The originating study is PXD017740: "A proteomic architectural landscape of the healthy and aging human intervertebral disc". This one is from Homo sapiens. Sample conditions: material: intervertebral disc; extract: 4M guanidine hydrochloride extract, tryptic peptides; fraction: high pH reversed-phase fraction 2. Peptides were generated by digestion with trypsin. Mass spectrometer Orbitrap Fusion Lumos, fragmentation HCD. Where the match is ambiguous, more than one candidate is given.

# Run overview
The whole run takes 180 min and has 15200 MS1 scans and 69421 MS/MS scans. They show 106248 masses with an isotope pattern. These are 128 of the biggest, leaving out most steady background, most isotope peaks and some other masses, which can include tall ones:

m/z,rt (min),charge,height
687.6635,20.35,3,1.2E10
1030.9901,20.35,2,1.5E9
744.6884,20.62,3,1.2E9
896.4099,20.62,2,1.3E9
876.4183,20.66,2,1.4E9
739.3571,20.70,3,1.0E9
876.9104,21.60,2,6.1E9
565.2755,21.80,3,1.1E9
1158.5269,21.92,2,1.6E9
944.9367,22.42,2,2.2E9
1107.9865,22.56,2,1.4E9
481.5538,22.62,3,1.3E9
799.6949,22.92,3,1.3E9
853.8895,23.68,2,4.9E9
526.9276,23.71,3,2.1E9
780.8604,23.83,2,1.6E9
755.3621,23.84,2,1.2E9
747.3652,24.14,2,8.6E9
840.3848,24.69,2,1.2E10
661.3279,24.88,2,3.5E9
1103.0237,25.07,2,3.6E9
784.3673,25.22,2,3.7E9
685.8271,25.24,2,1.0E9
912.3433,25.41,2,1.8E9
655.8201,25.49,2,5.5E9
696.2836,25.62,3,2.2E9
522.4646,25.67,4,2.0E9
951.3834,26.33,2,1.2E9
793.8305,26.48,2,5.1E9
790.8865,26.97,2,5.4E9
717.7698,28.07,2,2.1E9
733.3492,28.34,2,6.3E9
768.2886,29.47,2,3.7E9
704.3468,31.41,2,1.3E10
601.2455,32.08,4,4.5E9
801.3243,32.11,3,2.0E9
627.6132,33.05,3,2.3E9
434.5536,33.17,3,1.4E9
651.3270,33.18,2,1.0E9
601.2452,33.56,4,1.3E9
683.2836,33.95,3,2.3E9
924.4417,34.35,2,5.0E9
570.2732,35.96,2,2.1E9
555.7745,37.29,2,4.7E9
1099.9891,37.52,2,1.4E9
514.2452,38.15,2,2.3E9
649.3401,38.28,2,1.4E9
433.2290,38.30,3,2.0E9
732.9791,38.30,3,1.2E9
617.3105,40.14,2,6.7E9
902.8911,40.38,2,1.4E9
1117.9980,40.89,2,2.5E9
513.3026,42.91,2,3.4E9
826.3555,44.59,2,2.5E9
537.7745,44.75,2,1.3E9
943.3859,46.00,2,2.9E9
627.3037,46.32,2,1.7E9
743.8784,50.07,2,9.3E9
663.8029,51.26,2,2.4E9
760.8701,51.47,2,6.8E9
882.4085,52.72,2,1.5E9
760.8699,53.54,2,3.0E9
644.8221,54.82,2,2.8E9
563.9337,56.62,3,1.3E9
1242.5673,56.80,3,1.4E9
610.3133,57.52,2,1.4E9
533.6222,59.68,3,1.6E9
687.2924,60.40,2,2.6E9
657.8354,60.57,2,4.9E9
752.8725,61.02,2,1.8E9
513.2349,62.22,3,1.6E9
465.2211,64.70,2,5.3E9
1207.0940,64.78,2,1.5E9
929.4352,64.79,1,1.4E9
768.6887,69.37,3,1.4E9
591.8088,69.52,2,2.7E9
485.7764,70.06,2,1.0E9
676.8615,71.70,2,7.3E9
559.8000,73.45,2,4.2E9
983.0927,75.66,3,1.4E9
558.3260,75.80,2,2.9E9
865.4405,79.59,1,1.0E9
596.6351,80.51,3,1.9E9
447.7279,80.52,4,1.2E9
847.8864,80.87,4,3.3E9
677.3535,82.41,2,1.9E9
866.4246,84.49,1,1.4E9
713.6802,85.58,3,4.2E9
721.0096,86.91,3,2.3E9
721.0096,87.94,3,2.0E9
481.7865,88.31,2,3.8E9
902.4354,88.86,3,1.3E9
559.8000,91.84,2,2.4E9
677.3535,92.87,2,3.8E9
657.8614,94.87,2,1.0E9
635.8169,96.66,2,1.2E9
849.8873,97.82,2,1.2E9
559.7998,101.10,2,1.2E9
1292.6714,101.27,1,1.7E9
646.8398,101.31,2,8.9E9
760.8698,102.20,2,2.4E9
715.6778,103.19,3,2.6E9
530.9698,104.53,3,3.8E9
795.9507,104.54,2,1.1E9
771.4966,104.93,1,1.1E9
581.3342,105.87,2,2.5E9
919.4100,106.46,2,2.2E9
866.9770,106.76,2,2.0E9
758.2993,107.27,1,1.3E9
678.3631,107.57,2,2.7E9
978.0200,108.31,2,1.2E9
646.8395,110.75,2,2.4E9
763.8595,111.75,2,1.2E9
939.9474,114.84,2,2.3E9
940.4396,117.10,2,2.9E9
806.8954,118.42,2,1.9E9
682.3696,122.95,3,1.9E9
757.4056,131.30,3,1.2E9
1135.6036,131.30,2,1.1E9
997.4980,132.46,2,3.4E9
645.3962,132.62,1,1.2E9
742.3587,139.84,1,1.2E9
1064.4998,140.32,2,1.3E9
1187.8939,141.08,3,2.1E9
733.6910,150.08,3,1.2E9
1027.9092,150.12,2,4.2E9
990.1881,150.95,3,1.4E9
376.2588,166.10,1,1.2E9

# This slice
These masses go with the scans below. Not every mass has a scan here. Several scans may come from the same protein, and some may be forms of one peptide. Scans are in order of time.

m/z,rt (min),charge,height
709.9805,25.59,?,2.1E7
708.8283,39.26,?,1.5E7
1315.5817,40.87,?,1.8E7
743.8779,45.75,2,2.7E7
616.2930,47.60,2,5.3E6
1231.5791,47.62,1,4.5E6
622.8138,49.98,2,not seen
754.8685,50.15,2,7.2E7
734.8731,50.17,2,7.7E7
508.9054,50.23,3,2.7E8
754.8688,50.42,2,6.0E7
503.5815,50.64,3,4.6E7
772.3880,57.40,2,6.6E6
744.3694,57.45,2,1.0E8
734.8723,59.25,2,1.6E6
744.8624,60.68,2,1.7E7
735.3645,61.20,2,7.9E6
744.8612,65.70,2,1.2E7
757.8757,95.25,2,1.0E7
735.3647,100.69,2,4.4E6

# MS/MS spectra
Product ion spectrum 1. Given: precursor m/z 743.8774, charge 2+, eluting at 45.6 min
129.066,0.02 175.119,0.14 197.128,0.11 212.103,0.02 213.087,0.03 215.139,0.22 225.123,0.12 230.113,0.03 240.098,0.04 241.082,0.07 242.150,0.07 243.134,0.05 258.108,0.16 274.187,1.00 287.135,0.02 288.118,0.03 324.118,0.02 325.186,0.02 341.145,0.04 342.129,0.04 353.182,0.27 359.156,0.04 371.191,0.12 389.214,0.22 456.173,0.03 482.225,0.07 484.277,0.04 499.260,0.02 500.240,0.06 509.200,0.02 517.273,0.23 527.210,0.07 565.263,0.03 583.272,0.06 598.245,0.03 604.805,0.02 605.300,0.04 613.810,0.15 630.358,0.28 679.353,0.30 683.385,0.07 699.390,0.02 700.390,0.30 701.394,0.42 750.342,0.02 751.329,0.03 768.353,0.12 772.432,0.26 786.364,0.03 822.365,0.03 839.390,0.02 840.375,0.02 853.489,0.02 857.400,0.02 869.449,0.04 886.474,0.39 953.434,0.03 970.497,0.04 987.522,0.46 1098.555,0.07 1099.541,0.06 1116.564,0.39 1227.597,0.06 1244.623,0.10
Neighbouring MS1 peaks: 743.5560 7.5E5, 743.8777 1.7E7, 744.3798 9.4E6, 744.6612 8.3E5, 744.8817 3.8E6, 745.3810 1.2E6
ID: ELQETNAALQDVR
Conf.: very high
Source protein: Cartilage oligomeric matrix protein (COMP, P49747)
Ions assigned: {"175.119": "y1", "215.139": "a2", "225.123": "b2-18", "230.113": "internal QE-28", "240.098": "internal QE-18", "242.150": "internal LQ", "243.134": "b2", "258.108": "internal QE", "274.187": "y2", "287.135": "internal TNA", "341.145": "internal QET-18", "353.182": "b3-18", "359.156": "internal QET", "371.191": "b3", "389.214": "y3", "482.225": "b4-18", "499.260": "y4-18", "500.240": "b4", "517.273": "y4", "583.272": "b5-18", "613.810": "y11-18^2", "630.358": "y5", "679.353": "y12^2", "683.385": "y6-18", "701.394": "y6", "768.353": "b7-18", "772.432": "y7", "786.364": "b7", "839.390": "b8-18", "840.375": "b8-17", "857.400": "b8", "869.449": "y8-17", "886.474": "y8", "987.522": "y9", "1099.541": "y10-17", "1116.564": "y10", "1227.597": "y11-17", "1244.623": "y11"}

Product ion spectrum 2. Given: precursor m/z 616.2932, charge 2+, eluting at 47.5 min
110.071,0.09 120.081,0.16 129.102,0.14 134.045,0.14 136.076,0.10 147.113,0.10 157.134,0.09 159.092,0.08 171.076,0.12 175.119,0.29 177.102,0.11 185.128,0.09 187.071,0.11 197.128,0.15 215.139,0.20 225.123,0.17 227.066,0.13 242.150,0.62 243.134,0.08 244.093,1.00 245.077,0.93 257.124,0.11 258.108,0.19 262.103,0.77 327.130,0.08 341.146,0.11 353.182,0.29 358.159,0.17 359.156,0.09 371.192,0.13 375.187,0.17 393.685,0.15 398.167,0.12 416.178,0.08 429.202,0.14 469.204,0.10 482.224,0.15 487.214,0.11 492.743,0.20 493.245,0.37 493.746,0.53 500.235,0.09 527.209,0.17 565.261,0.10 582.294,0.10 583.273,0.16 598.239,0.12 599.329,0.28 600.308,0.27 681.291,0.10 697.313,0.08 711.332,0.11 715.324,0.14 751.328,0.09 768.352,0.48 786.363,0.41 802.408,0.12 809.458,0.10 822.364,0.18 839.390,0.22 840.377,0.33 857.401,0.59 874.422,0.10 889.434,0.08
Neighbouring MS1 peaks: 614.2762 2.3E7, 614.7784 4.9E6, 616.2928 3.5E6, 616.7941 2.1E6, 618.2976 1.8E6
Relative to scan 1, this peptide measures about 255.17 Da lighter. The peaks in common include scan 1's b2, b3, b4, b7 and b8. Shifted by that mass: scan 1's y3 to 134.045 (y1 here), y4 to 262.103 (y2 here), y5 to 375.187 (y3 here).
ID: ELQETNAALQD
Conf.: very high
Source protein: Cartilage oligomeric matrix protein (COMP, P49747)
Ions assigned: {"134.045": "y1", "157.134": "internal AL-28", "185.128": "internal AL", "215.139": "a2", "225.123": "b2-18", "242.150": "internal LQ", "243.134": "b2", "244.093": "y2-18", "245.077": "y2-17", "257.124": "internal NAA", "258.108": "internal QE", "262.103": "y2", "341.146": "internal QET-18", "353.182": "b3-18", "358.159": "y3-17", "359.156": "internal QET", "371.192": "b3", "375.187": "y3", "416.178": "internal ETNA", "429.202": "y4-17", "482.224": "b4-18", "500.235": "b4", "583.273": "b5-18", "697.313": "b6-18", "715.324": "b6", "768.352": "b7-18", "786.363": "b7", "839.390": "b8-18", "840.377": "b8-17", "857.401": "b8"}

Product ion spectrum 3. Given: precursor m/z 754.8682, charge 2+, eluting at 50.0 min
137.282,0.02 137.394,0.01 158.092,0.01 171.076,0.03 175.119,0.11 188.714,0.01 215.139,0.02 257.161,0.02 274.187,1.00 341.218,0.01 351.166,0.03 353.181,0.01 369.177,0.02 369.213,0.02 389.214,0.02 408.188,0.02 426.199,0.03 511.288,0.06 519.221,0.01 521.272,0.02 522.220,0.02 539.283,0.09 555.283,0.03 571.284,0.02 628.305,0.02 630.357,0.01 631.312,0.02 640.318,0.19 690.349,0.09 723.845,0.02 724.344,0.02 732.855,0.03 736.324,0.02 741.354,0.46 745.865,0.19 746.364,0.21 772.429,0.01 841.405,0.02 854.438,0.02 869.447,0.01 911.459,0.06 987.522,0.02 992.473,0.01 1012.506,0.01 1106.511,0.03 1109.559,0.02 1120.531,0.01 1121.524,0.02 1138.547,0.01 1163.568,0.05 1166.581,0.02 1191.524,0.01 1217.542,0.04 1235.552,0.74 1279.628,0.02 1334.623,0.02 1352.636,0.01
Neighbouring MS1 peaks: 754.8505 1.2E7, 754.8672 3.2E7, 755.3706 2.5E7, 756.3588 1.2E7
Relative to scan 1, the neutral mass is about 21.98 Da heavier. Shared peaks include scan 1's y1, y2, y3, y5, y7 and y9. Moved by the same mass, divided by the ion's charge: scan 1's b4 to 522.220, y10 to 1138.547, y12^2 to 690.349.
ID: ELQETNAALQDVR + a sodium ion in place of a proton (+21.982 Da) (site open)
Conf.: high
Source protein: Cartilage oligomeric matrix protein (COMP, P49747)
Ions assigned: {"158.092": "y1-17", "175.119": "y1", "215.139": "a2", "257.161": "y2-17", "274.187": "y2", "353.181": "b3-18", "389.214": "y3", "522.220": "b4", "630.357": "y5", "690.349": "y12^2", "745.865": "precursor-18^2", "746.364": "precursor-17^2", "772.429": "y7", "869.447": "y8-17", "987.522": "y9", "992.473": "b9", "1120.531": "b10", "1121.524": "y10-17", "1138.547": "y10", "1217.542": "b11-18", "1235.552": "b11", "1334.623": "b12"}

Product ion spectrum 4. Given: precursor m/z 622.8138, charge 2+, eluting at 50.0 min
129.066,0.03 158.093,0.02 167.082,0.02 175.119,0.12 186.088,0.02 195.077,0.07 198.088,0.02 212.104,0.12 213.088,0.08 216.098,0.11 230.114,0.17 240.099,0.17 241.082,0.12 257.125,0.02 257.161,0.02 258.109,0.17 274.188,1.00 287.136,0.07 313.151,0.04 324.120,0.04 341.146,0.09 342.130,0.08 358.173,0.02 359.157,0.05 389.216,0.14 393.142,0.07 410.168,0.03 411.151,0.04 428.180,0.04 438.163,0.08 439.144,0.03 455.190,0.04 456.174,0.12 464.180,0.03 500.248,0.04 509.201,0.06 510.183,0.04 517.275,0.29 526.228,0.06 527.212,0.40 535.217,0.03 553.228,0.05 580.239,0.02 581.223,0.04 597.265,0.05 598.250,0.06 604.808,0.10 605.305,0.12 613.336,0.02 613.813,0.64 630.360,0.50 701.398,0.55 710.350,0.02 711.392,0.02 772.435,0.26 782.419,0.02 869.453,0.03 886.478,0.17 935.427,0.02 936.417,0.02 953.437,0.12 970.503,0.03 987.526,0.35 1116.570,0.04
Against scan 1, this peptide measures about 242.13 Da lighter. Shared peaks include scan 1's y3, y4, y5, y6, y7, y8, y9 and y10. Shifted by that mass: that scan's b4 to 258.109 (b2 here).
ID: QETNAALQDVR
Conf.: very high
Source protein: Cartilage oligomeric matrix protein (COMP, P49747)
Ions assigned: {"158.093": "y1-17", "175.119": "y1", "186.088": "internal NA", "198.088": "internal TN-18", "216.098": "internal TN", "230.114": "a2", "240.099": "b2-18", "241.082": "b2-17", "257.125": "internal NAA", "257.161": "y2-17", "258.109": "b2", "274.188": "y2", "287.136": "internal TNA", "341.146": "b3-18", "342.130": "b3-17", "358.173": "internal TNAA", "359.157": "b3", "389.216": "y3", "455.190": "b4-18", "456.174": "b4-17", "500.248": "y4-17", "517.275": "y4", "526.228": "b5-18", "527.212": "b5-17", "597.265": "b6-18", "598.250": "b6-17", "613.336": "y5-17", "613.813": "precursor-18^2", "630.360": "y5", "701.398": "y6", "710.350": "b7-18", "772.435": "y7", "869.453": "y8-17", "886.478": "y8", "953.437": "b9-18", "970.503": "y9-17", "987.526": "y9", "1116.570": "y10"}

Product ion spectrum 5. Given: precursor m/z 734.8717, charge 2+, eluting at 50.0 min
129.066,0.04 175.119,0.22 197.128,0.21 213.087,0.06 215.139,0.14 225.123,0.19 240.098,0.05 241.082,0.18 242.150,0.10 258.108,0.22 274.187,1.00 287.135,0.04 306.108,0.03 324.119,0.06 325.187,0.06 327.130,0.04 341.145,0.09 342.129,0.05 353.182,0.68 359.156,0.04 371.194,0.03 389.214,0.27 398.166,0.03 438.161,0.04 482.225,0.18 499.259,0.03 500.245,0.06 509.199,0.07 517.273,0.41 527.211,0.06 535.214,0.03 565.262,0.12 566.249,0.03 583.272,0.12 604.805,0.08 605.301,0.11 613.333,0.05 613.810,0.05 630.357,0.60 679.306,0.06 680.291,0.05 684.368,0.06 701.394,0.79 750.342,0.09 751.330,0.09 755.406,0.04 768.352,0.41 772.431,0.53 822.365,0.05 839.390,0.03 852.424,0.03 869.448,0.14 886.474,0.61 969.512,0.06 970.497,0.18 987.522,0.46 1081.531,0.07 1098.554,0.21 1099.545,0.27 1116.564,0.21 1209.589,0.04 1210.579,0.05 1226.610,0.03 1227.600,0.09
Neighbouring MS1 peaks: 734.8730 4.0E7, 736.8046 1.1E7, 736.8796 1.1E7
Against scan 1, this peptide measures about 18.01 Da lighter. The peaks in common include scan 1's y2, y3, y4, y5, y6, y7, y8 and y9. Shifted by that mass: scan 1's b4 to 482.225, b7 to 768.352, b8 to 839.390, y10 to 1098.554, y11 to 1226.610.
ID: ELQE(-h2o)TNAALQDVR
Conf.: moderate
Not ruled out: E(-h2o)LQETNAALQDVR [very low]
The fragments leave the site open.
Source protein: Cartilage oligomeric matrix protein (COMP, P49747)
Ions assigned (top candidate): {"175.119": "y1", "213.087": "internal E(-h2o)T", "215.139": "a2", "225.123": "b2-18", "240.098": "internal QE(-h2o)", "242.150": "internal LQ", "274.187": "y2", "287.135": "internal TNA", "327.130": "internal E(-h2o)TN", "341.145": "internal QE(-h2o)T", "353.182": "b3-18", "371.194": "b3", "389.214": "y3", "398.166": "internal E(-h2o)TNA", "482.225": "b4", "499.259": "y4-18", "500.245": "y4-17", "517.273": "y4", "565.262": "b5-18", "566.249": "b5-17", "583.272": "b5", "604.805": "y11-18^2", "605.301": "y11-17^2", "613.333": "y5-17", "613.810": "y11^2", "630.357": "y5", "679.306": "b6-18", "680.291": "b6-17", "684.368": "y6-17", "701.394": "y6", "750.342": "b7-18", "751.330": "b7-17", "755.406": "y7-17", "768.352": "b7", "772.431": "y7", "822.365": "b8-17", "839.390": "b8", "869.448": "y8-17", "886.474": "y8", "969.512": "y9-18", "970.497": "y9-17", "987.522": "y9", "1081.531": "y10-17", "1098.554": "y10", "1209.589": "y11-17", "1226.610": "y11"}

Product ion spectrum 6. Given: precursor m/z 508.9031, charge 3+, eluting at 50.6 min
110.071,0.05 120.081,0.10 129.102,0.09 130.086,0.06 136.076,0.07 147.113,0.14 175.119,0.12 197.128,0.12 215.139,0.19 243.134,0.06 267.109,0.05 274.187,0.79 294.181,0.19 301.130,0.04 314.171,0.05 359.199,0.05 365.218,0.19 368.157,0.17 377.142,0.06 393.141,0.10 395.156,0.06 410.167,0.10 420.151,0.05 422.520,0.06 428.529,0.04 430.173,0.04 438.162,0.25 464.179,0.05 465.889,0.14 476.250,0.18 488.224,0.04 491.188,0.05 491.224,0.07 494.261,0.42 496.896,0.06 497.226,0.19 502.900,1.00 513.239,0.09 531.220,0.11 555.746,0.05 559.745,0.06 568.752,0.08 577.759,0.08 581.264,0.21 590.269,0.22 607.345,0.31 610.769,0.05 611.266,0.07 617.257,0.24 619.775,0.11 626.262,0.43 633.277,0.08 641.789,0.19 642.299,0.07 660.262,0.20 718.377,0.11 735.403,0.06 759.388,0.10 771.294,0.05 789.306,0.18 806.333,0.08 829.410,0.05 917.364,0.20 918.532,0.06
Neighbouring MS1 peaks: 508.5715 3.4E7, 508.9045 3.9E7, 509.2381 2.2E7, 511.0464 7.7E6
ID: TEHYEEQIEAFK picked at isotope +1
Conf.: high
Source protein: Complement component C9 (C9, P02748)
Ions assigned: {"110.071": "immonium H", "120.081": "immonium F", "129.102": "y1-18", "130.086": "y1-17", "136.076": "immonium Y", "147.113": "y1", "215.139": "internal IE-28", "243.134": "internal IE", "267.109": "internal EH", "294.181": "y2", "301.130": "internal HY", "314.171": "internal IEA", "359.199": "y6-18^2", "365.218": "y3", "368.157": "b3", "395.156": "b6^2", "430.173": "internal EHY", "476.250": "y4-18", "494.261": "y4", "502.900": "precursor-17^3", "531.220": "b4", "607.345": "y5", "660.262": "b5", "718.377": "y6-17", "735.403": "y6", "771.294": "b6-18", "789.306": "b6", "917.364": "b7"}

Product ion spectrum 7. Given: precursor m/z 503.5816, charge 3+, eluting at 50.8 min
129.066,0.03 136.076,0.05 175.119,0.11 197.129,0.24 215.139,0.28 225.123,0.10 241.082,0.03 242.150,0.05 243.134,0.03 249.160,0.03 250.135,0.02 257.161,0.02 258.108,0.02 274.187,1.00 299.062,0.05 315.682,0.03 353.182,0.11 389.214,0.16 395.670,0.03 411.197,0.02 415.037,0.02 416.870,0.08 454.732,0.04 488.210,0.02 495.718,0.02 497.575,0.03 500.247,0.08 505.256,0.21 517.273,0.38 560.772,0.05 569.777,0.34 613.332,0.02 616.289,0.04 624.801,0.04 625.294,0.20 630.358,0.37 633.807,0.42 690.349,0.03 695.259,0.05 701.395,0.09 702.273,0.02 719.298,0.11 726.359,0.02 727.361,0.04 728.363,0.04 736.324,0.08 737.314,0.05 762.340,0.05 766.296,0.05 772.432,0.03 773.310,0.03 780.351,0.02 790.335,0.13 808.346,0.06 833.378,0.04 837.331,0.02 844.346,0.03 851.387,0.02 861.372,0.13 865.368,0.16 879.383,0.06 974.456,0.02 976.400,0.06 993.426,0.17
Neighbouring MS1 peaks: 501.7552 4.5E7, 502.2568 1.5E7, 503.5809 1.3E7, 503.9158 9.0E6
ID: not identified

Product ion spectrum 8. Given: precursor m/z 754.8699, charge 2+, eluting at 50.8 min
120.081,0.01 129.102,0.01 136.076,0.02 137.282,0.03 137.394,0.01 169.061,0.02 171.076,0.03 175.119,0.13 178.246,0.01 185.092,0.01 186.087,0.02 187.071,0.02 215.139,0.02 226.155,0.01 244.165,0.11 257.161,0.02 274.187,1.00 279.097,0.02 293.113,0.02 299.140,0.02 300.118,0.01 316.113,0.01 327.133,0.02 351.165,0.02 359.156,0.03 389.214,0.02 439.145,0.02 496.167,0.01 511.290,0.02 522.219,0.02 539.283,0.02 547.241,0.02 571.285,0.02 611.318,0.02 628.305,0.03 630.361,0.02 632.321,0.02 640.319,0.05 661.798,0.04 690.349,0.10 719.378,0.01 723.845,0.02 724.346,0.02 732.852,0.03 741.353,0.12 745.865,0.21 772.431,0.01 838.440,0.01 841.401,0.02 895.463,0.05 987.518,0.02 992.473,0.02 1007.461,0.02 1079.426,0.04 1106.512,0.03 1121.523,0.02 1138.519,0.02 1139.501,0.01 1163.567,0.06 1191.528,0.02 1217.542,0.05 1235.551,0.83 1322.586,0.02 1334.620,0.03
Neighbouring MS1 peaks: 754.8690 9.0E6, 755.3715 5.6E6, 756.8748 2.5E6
The same precursor as scan 3. A modification may sit on another residue here, which would move the fragments between the two sites. Shared peaks include that scan's b11, b12, y1, y2, y3, y5, y7 and y9.
ID: ELQETNAALQDVR, carrying a sodium ion in place of a proton (+21.982 Da) at an undetermined site
Conf.: high
Source protein: Cartilage oligomeric matrix protein (COMP, P49747)
Ions assigned: {"175.119": "y1", "186.087": "internal NA", "257.161": "y2-17", "274.187": "y2", "359.156": "internal QET", "389.214": "y3", "522.219": "b4", "630.361": "y5", "745.865": "precursor-18^2", "772.431": "y7", "987.518": "y9", "992.473": "b9", "1217.542": "b11-18", "1235.551": "b11", "1334.620": "b12"}

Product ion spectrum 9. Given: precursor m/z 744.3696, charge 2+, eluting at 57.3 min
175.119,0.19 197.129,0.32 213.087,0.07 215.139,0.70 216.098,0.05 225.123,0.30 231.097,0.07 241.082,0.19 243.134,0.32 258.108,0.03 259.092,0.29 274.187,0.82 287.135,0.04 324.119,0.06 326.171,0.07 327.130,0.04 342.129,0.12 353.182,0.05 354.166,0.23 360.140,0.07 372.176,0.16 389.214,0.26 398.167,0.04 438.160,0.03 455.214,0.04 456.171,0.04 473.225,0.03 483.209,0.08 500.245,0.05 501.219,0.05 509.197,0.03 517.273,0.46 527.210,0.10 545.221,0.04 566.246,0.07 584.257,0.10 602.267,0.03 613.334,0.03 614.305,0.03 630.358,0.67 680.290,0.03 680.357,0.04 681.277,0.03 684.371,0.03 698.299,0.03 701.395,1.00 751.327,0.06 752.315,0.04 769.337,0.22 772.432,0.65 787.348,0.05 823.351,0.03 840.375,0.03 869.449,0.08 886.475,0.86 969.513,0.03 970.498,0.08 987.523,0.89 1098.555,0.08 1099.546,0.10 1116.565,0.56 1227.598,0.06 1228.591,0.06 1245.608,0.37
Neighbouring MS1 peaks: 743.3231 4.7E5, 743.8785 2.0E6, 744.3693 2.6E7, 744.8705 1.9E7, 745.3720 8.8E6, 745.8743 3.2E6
Relative to scan 1, this peptide measures about 0.98 Da heavier. Recurring here: scan 1's y3, y4, y5, y6, y7, y8, y9 and y10. Shifted by that mass: that scan's b3 to 372.176, b4 to 501.219, b7 to 787.348, y11 to 1245.608.
ID: ELQ(deam)ETNAALQDVR
Conf.: very high
Source protein: Cartilage oligomeric matrix protein (COMP, P49747)
Ions assigned: {"175.119": "y1", "213.087": "internal ET-18", "215.139": "a2", "216.098": "internal TN", "225.123": "b2-18", "231.097": "internal ET", "241.082": "internal Q(deam)E-18", "243.134": "b2", "259.092": "internal Q(deam)E", "274.187": "y2", "287.135": "internal TNA", "342.129": "internal Q(deam)ET-18", "354.166": "b3-18", "360.140": "internal Q(deam)ET", "372.176": "b3", "389.214": "y3", "473.225": "a4", "483.209": "b4-18", "500.245": "y4-17", "501.219": "b4", "517.273": "y4", "584.257": "b5-18", "602.267": "b5", "613.334": "y5-17", "614.305": "y11-18^2", "630.358": "y5", "684.371": "y6-17", "698.299": "b6-18", "701.395": "y6", "769.337": "b7-18", "772.432": "y7", "787.348": "b7", "840.375": "b8-18", "869.449": "y8-17", "886.475": "y8", "969.513": "y9-18", "970.498": "y9-17", "987.523": "y9", "1098.555": "y10-18", "1116.565": "y10", "1227.598": "y11-18", "1228.591": "y11-17", "1245.608": "y11"}

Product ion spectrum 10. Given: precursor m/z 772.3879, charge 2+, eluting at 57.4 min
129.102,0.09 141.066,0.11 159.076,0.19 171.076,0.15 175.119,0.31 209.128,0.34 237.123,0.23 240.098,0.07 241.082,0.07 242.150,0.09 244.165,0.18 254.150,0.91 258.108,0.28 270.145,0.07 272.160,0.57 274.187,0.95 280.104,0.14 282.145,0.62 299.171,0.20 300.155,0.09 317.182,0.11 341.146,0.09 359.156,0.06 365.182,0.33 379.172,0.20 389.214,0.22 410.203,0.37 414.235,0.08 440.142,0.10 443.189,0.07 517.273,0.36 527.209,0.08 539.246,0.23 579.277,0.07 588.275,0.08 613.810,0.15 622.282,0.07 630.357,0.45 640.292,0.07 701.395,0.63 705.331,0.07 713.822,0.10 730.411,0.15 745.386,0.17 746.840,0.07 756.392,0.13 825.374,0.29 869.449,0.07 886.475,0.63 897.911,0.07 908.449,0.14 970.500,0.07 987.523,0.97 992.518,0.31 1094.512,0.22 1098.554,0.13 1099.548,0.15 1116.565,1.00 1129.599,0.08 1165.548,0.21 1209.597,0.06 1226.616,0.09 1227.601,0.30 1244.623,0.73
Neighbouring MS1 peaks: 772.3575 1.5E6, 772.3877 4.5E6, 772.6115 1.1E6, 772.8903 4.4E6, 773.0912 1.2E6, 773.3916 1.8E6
ID: E(cam)LQETNAALQDVR
Conf.: very low
Not ruled out: (cam)-ELQETNAALQDVR [very low]
The fragments leave the site open.
Source protein: Cartilage oligomeric matrix protein (COMP, P49747), if the peptide is right
Ions assigned (top candidate): {"159.076": "a1", "175.119": "y1", "240.098": "internal QE-18", "242.150": "internal LQ", "258.108": "internal QE", "272.160": "a2", "274.187": "y2", "282.145": "b2-18", "300.155": "b2", "341.146": "internal QET-18", "359.156": "internal QET", "389.214": "y3", "410.203": "b3-18", "517.273": "y4", "539.246": "b4-18", "613.810": "y11-18^2", "630.357": "y5", "640.292": "b5-18", "701.395": "y6", "825.374": "b7-18", "869.449": "y8-17", "886.475": "y8", "970.500": "y9-17", "987.523": "y9", "1098.554": "y10-18", "1099.548": "y10-17", "1116.565": "y10", "1226.616": "y11-18", "1227.601": "y11-17", "1244.623": "y11"}

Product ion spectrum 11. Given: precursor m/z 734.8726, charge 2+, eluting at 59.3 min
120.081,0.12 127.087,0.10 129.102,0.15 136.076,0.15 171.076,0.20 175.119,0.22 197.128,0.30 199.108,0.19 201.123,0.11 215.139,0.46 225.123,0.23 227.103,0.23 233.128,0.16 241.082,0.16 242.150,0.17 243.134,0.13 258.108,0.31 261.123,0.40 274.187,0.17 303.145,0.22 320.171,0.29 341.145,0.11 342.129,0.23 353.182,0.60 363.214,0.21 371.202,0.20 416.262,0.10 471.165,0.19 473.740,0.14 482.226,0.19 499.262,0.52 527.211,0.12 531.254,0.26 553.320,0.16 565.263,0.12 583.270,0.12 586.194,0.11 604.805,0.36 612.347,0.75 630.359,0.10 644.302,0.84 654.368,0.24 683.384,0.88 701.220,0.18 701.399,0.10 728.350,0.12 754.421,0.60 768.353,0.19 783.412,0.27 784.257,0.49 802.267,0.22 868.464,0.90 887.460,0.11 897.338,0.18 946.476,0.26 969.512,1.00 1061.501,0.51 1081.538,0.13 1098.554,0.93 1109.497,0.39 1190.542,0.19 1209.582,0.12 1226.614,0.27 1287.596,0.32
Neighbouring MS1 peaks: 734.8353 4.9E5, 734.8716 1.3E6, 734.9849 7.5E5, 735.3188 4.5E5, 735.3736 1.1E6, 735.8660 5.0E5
ID: no confident match

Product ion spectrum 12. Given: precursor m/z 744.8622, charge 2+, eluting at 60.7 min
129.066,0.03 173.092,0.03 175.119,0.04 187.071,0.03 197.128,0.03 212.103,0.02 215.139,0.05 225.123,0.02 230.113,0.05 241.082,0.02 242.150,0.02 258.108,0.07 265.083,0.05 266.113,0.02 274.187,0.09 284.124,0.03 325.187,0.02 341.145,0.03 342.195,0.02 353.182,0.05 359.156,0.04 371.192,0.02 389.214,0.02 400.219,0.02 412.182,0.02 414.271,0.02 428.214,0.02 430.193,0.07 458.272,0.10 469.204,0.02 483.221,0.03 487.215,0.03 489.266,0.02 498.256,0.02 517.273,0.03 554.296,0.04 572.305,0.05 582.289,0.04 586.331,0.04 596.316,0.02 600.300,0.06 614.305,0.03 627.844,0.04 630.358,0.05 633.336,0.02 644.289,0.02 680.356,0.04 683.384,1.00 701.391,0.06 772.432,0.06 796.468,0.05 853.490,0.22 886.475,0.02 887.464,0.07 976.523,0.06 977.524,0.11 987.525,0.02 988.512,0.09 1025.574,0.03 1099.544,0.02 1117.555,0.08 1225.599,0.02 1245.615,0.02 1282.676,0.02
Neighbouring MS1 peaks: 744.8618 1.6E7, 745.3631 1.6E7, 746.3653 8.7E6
ID: ELQETN(deam)AALQDVR picked at isotope +1
Conf.: low
Not ruled out: ELQ(deam)ETN(deam)AALQDVR [very low]
Either deamidation, or the instrument picked a heavier isotope.
Source protein: Cartilage oligomeric matrix protein (COMP, P49747)
Ions assigned (top candidate): {"175.119": "y1", "187.071": "internal N(deam)A", "215.139": "a2", "225.123": "b2-18", "230.113": "internal QE-28", "242.150": "internal LQ", "258.108": "internal QE", "274.187": "y2", "341.145": "internal QET-18", "342.195": "y6-18^2", "353.182": "b3-18", "359.156": "internal QET", "371.192": "b3", "389.214": "y3", "428.214": "internal ALQD", "517.273": "y4", "614.305": "y11-18^2", "630.358": "y5", "683.384": "y6-18", "701.391": "y6", "772.432": "y7", "887.464": "y8", "988.512": "y9", "1099.544": "b10", "1117.555": "y10", "1245.615": "y11"}

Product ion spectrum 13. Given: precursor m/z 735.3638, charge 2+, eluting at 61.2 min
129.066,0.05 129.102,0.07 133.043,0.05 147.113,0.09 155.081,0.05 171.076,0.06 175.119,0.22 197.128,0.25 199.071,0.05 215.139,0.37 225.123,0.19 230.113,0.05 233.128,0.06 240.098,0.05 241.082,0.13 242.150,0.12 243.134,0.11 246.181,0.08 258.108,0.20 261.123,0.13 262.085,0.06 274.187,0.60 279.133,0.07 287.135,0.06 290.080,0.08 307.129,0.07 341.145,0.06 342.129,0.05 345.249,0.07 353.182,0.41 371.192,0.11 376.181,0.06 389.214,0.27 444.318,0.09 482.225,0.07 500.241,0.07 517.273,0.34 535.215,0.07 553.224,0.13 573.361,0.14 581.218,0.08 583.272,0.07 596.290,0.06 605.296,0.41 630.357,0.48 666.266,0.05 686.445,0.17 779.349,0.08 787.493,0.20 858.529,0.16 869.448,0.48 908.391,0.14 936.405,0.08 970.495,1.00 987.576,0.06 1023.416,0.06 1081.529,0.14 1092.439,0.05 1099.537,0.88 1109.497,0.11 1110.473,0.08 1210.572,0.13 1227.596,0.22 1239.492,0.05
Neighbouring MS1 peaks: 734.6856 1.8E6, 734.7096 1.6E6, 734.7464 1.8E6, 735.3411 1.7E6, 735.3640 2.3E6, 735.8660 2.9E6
ID: unidentified

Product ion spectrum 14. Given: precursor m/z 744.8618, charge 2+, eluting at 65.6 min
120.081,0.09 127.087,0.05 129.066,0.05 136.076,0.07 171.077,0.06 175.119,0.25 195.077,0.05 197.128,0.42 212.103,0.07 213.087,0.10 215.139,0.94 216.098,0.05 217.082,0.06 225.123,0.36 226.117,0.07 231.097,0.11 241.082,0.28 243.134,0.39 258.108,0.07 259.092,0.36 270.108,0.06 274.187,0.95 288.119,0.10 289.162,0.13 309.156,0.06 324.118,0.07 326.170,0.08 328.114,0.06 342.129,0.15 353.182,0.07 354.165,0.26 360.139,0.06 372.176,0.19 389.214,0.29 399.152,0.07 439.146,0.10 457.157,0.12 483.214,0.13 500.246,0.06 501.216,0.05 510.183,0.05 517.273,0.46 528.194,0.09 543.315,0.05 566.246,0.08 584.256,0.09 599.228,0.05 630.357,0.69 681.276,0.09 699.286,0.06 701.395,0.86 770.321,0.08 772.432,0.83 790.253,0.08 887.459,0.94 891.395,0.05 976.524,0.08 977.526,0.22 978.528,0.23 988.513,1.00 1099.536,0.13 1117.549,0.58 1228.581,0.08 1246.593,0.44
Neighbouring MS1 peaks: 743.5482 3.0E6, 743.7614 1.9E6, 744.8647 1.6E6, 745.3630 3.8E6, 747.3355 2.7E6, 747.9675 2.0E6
Against scan 9, the neutral mass is about 0.98 Da heavier. Shared peaks include scan 9's b4, y1, y2, y3, y4, y5, y6 and y7. Moved by the same mass: that scan's y8 to 887.459, y9 to 988.513, y10 to 1117.549, y11 to 1246.593.
ID: ELQ(deam)ETN(deam)AALQDVR
Conf.: very high
Source protein: Cartilage oligomeric matrix protein (COMP, P49747)
Ions assigned: {"175.119": "y1", "213.087": "internal ET-18", "215.139": "a2", "217.082": "internal TN(deam)", "225.123": "b2-18", "231.097": "internal ET", "241.082": "internal Q(deam)E-18", "243.134": "b2", "258.108": "internal N(deam)AA", "259.092": "internal Q(deam)E", "270.108": "internal TN(deam)A-18", "274.187": "y2", "288.119": "internal TN(deam)A", "342.129": "internal Q(deam)ET-18", "354.165": "b3-18", "360.139": "internal Q(deam)ET", "372.176": "b3", "389.214": "y3", "483.214": "b4-18", "500.246": "y4-17", "501.216": "b4", "517.273": "y4", "584.256": "b5-18", "630.357": "y5", "699.286": "b6-18", "701.395": "y6", "770.321": "b7-18", "772.432": "y7", "887.459": "y8", "988.513": "y9", "1099.536": "y10-18", "1117.549": "y10", "1228.581": "y11-18", "1246.593": "y11"}

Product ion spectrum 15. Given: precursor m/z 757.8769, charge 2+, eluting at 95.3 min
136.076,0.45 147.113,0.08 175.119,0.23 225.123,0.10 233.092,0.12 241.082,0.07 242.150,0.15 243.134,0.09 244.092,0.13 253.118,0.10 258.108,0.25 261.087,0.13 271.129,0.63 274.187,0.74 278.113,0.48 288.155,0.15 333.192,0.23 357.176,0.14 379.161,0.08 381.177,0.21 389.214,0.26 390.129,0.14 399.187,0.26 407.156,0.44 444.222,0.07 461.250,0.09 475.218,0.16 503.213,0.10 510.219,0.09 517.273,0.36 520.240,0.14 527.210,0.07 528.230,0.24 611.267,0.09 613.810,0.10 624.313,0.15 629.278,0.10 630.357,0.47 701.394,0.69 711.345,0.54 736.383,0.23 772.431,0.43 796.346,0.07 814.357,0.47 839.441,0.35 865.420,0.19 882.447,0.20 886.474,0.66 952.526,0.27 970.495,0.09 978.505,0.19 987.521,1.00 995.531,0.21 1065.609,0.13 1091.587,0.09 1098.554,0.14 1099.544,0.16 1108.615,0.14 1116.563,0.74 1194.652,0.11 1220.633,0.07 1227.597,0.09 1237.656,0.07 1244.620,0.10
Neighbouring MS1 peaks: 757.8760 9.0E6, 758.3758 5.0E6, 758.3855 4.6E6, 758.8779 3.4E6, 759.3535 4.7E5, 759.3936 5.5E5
Against scan 1, the neutral mass is about 28.00 Da heavier. Shared peaks include scan 1's y4, y5, y6, y7, y8, y9, y10 and y11. Moved by the same mass: scan 1's b2 to 271.129, b3 to 399.187, b4 to 528.230, b7 to 814.357.
ID: (fo)-ELQETNAALQDVR
Conf.: high
Source protein: Cartilage oligomeric matrix protein (COMP, P49747)
Ions assigned: {"175.119": "y1", "242.150": "internal LQ", "243.134": "a2", "244.092": "internal QD", "253.118": "b2-18", "258.108": "internal QE", "271.129": "b2", "274.187": "y2", "357.176": "internal LQD", "381.177": "b3-18", "389.214": "y3", "399.187": "b3", "510.219": "b4-18", "517.273": "y4", "528.230": "b4", "611.267": "b5-18", "613.810": "y11-18^2", "629.278": "b5", "630.357": "y5", "701.394": "y6", "772.431": "y7", "796.346": "b7-18", "814.357": "b7", "886.474": "y8", "970.495": "y9-17", "987.521": "y9", "1098.554": "y10-18", "1099.544": "y10-17", "1116.563": "y10", "1227.597": "y11-17", "1244.620": "y11"}

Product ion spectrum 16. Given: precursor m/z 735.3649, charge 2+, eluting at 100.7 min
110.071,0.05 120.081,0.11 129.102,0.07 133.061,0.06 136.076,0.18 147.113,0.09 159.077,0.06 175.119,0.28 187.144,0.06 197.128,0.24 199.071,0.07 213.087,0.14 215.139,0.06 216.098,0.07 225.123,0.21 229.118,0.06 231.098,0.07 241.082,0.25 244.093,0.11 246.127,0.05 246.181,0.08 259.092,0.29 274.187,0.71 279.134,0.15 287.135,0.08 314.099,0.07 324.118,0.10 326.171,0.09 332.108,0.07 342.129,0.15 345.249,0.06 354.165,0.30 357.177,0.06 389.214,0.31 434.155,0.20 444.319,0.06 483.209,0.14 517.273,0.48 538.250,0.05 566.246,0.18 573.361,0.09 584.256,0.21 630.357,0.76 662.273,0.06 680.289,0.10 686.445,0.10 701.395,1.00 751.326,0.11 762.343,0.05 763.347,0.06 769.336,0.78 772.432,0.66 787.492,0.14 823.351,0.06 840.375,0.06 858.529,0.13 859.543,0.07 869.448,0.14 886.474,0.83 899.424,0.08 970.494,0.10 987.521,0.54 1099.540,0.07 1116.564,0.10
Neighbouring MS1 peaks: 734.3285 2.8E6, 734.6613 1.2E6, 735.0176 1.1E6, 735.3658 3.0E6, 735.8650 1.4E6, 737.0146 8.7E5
Compared with scan 1, the neutral mass is about 17.02 Da lighter. Recurring here: that scan's y3, y4, y5, y6, y7, y8, y9 and y10. Shifted by that mass: scan 1's b3 to 354.165, b4 to 483.209, b7 to 769.336, b8 to 840.375.
ID: ELQ(-nh3)ETNAALQDVR
Conf.: moderate
Source protein: Cartilage oligomeric matrix protein (COMP, P49747), if the peptide is right
Ions assigned: {"175.119": "y1", "213.087": "internal Q(-nh3)E-28", "215.139": "a2", "216.098": "internal TN", "225.123": "b2-18", "231.098": "internal ET", "241.082": "internal Q(-nh3)E", "244.093": "internal QD", "274.187": "y2", "287.135": "internal TNA", "324.118": "internal Q(-nh3)ET-18", "326.171": "a3", "342.129": "internal Q(-nh3)ET", "354.165": "b3", "357.177": "internal LQD", "389.214": "y3", "483.209": "b4", "517.273": "y4", "566.246": "b5-18", "584.256": "b5", "630.357": "y5", "680.289": "b6-18", "701.395": "y6", "751.326": "b7-18", "769.336": "b7", "772.432": "y7", "823.351": "b8-17", "840.375": "b8", "869.448": "y8-17", "886.474": "y8", "970.494": "y9-17", "987.521": "y9", "1099.540": "y10-17", "1116.564": "y10"}

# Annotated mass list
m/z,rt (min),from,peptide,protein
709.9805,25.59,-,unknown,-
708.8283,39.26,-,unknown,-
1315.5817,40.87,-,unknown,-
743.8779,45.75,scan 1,ELQETNAALQDVR,COMP
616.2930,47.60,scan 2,ELQETNAALQD,COMP
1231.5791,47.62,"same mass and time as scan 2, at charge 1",ELQETNAALQD,COMP
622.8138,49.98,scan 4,QETNAALQDVR,COMP
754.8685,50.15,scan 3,"ELQETNAALQDVR, carrying a sodium ion in place of a proton (+21.982 Da) at an undetermined site",COMP
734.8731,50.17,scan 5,ELQE(-h2o)TNAALQDVR (site uncertain),COMP
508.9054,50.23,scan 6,TEHYEEQIEAFK picked at isotope +1,C9
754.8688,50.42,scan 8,"ELQETNAALQDVR and a sodium ion in place of a proton (+21.982 Da), position not fixed by the fragments",COMP
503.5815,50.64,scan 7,unknown,-
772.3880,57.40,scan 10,E(cam)LQETNAALQDVR (only a guess),"COMP, if the peptide is right"
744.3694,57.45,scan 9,ELQ(deam)ETNAALQDVR,COMP
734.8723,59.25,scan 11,unknown,-
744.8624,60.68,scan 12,ELQETN(deam)AALQDVR picked at isotope +1 (uncertain),COMP
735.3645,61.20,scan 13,unknown,-
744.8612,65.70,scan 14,ELQ(deam)ETN(deam)AALQDVR,COMP
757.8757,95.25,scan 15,(fo)-ELQETNAALQDVR,COMP
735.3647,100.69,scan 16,ELQ(-nh3)ETNAALQDVR (uncertain),"COMP, if the peptide is right"

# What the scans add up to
- Scans 1, 2, 3, 4, 5, 8, 9, 12, 14 and 15: 3 peptides of Cartilage oligomeric matrix protein (COMP, P49747). These scans cover residues 37-49 of its 757 residues. Scans 10 and 16 may belong here too.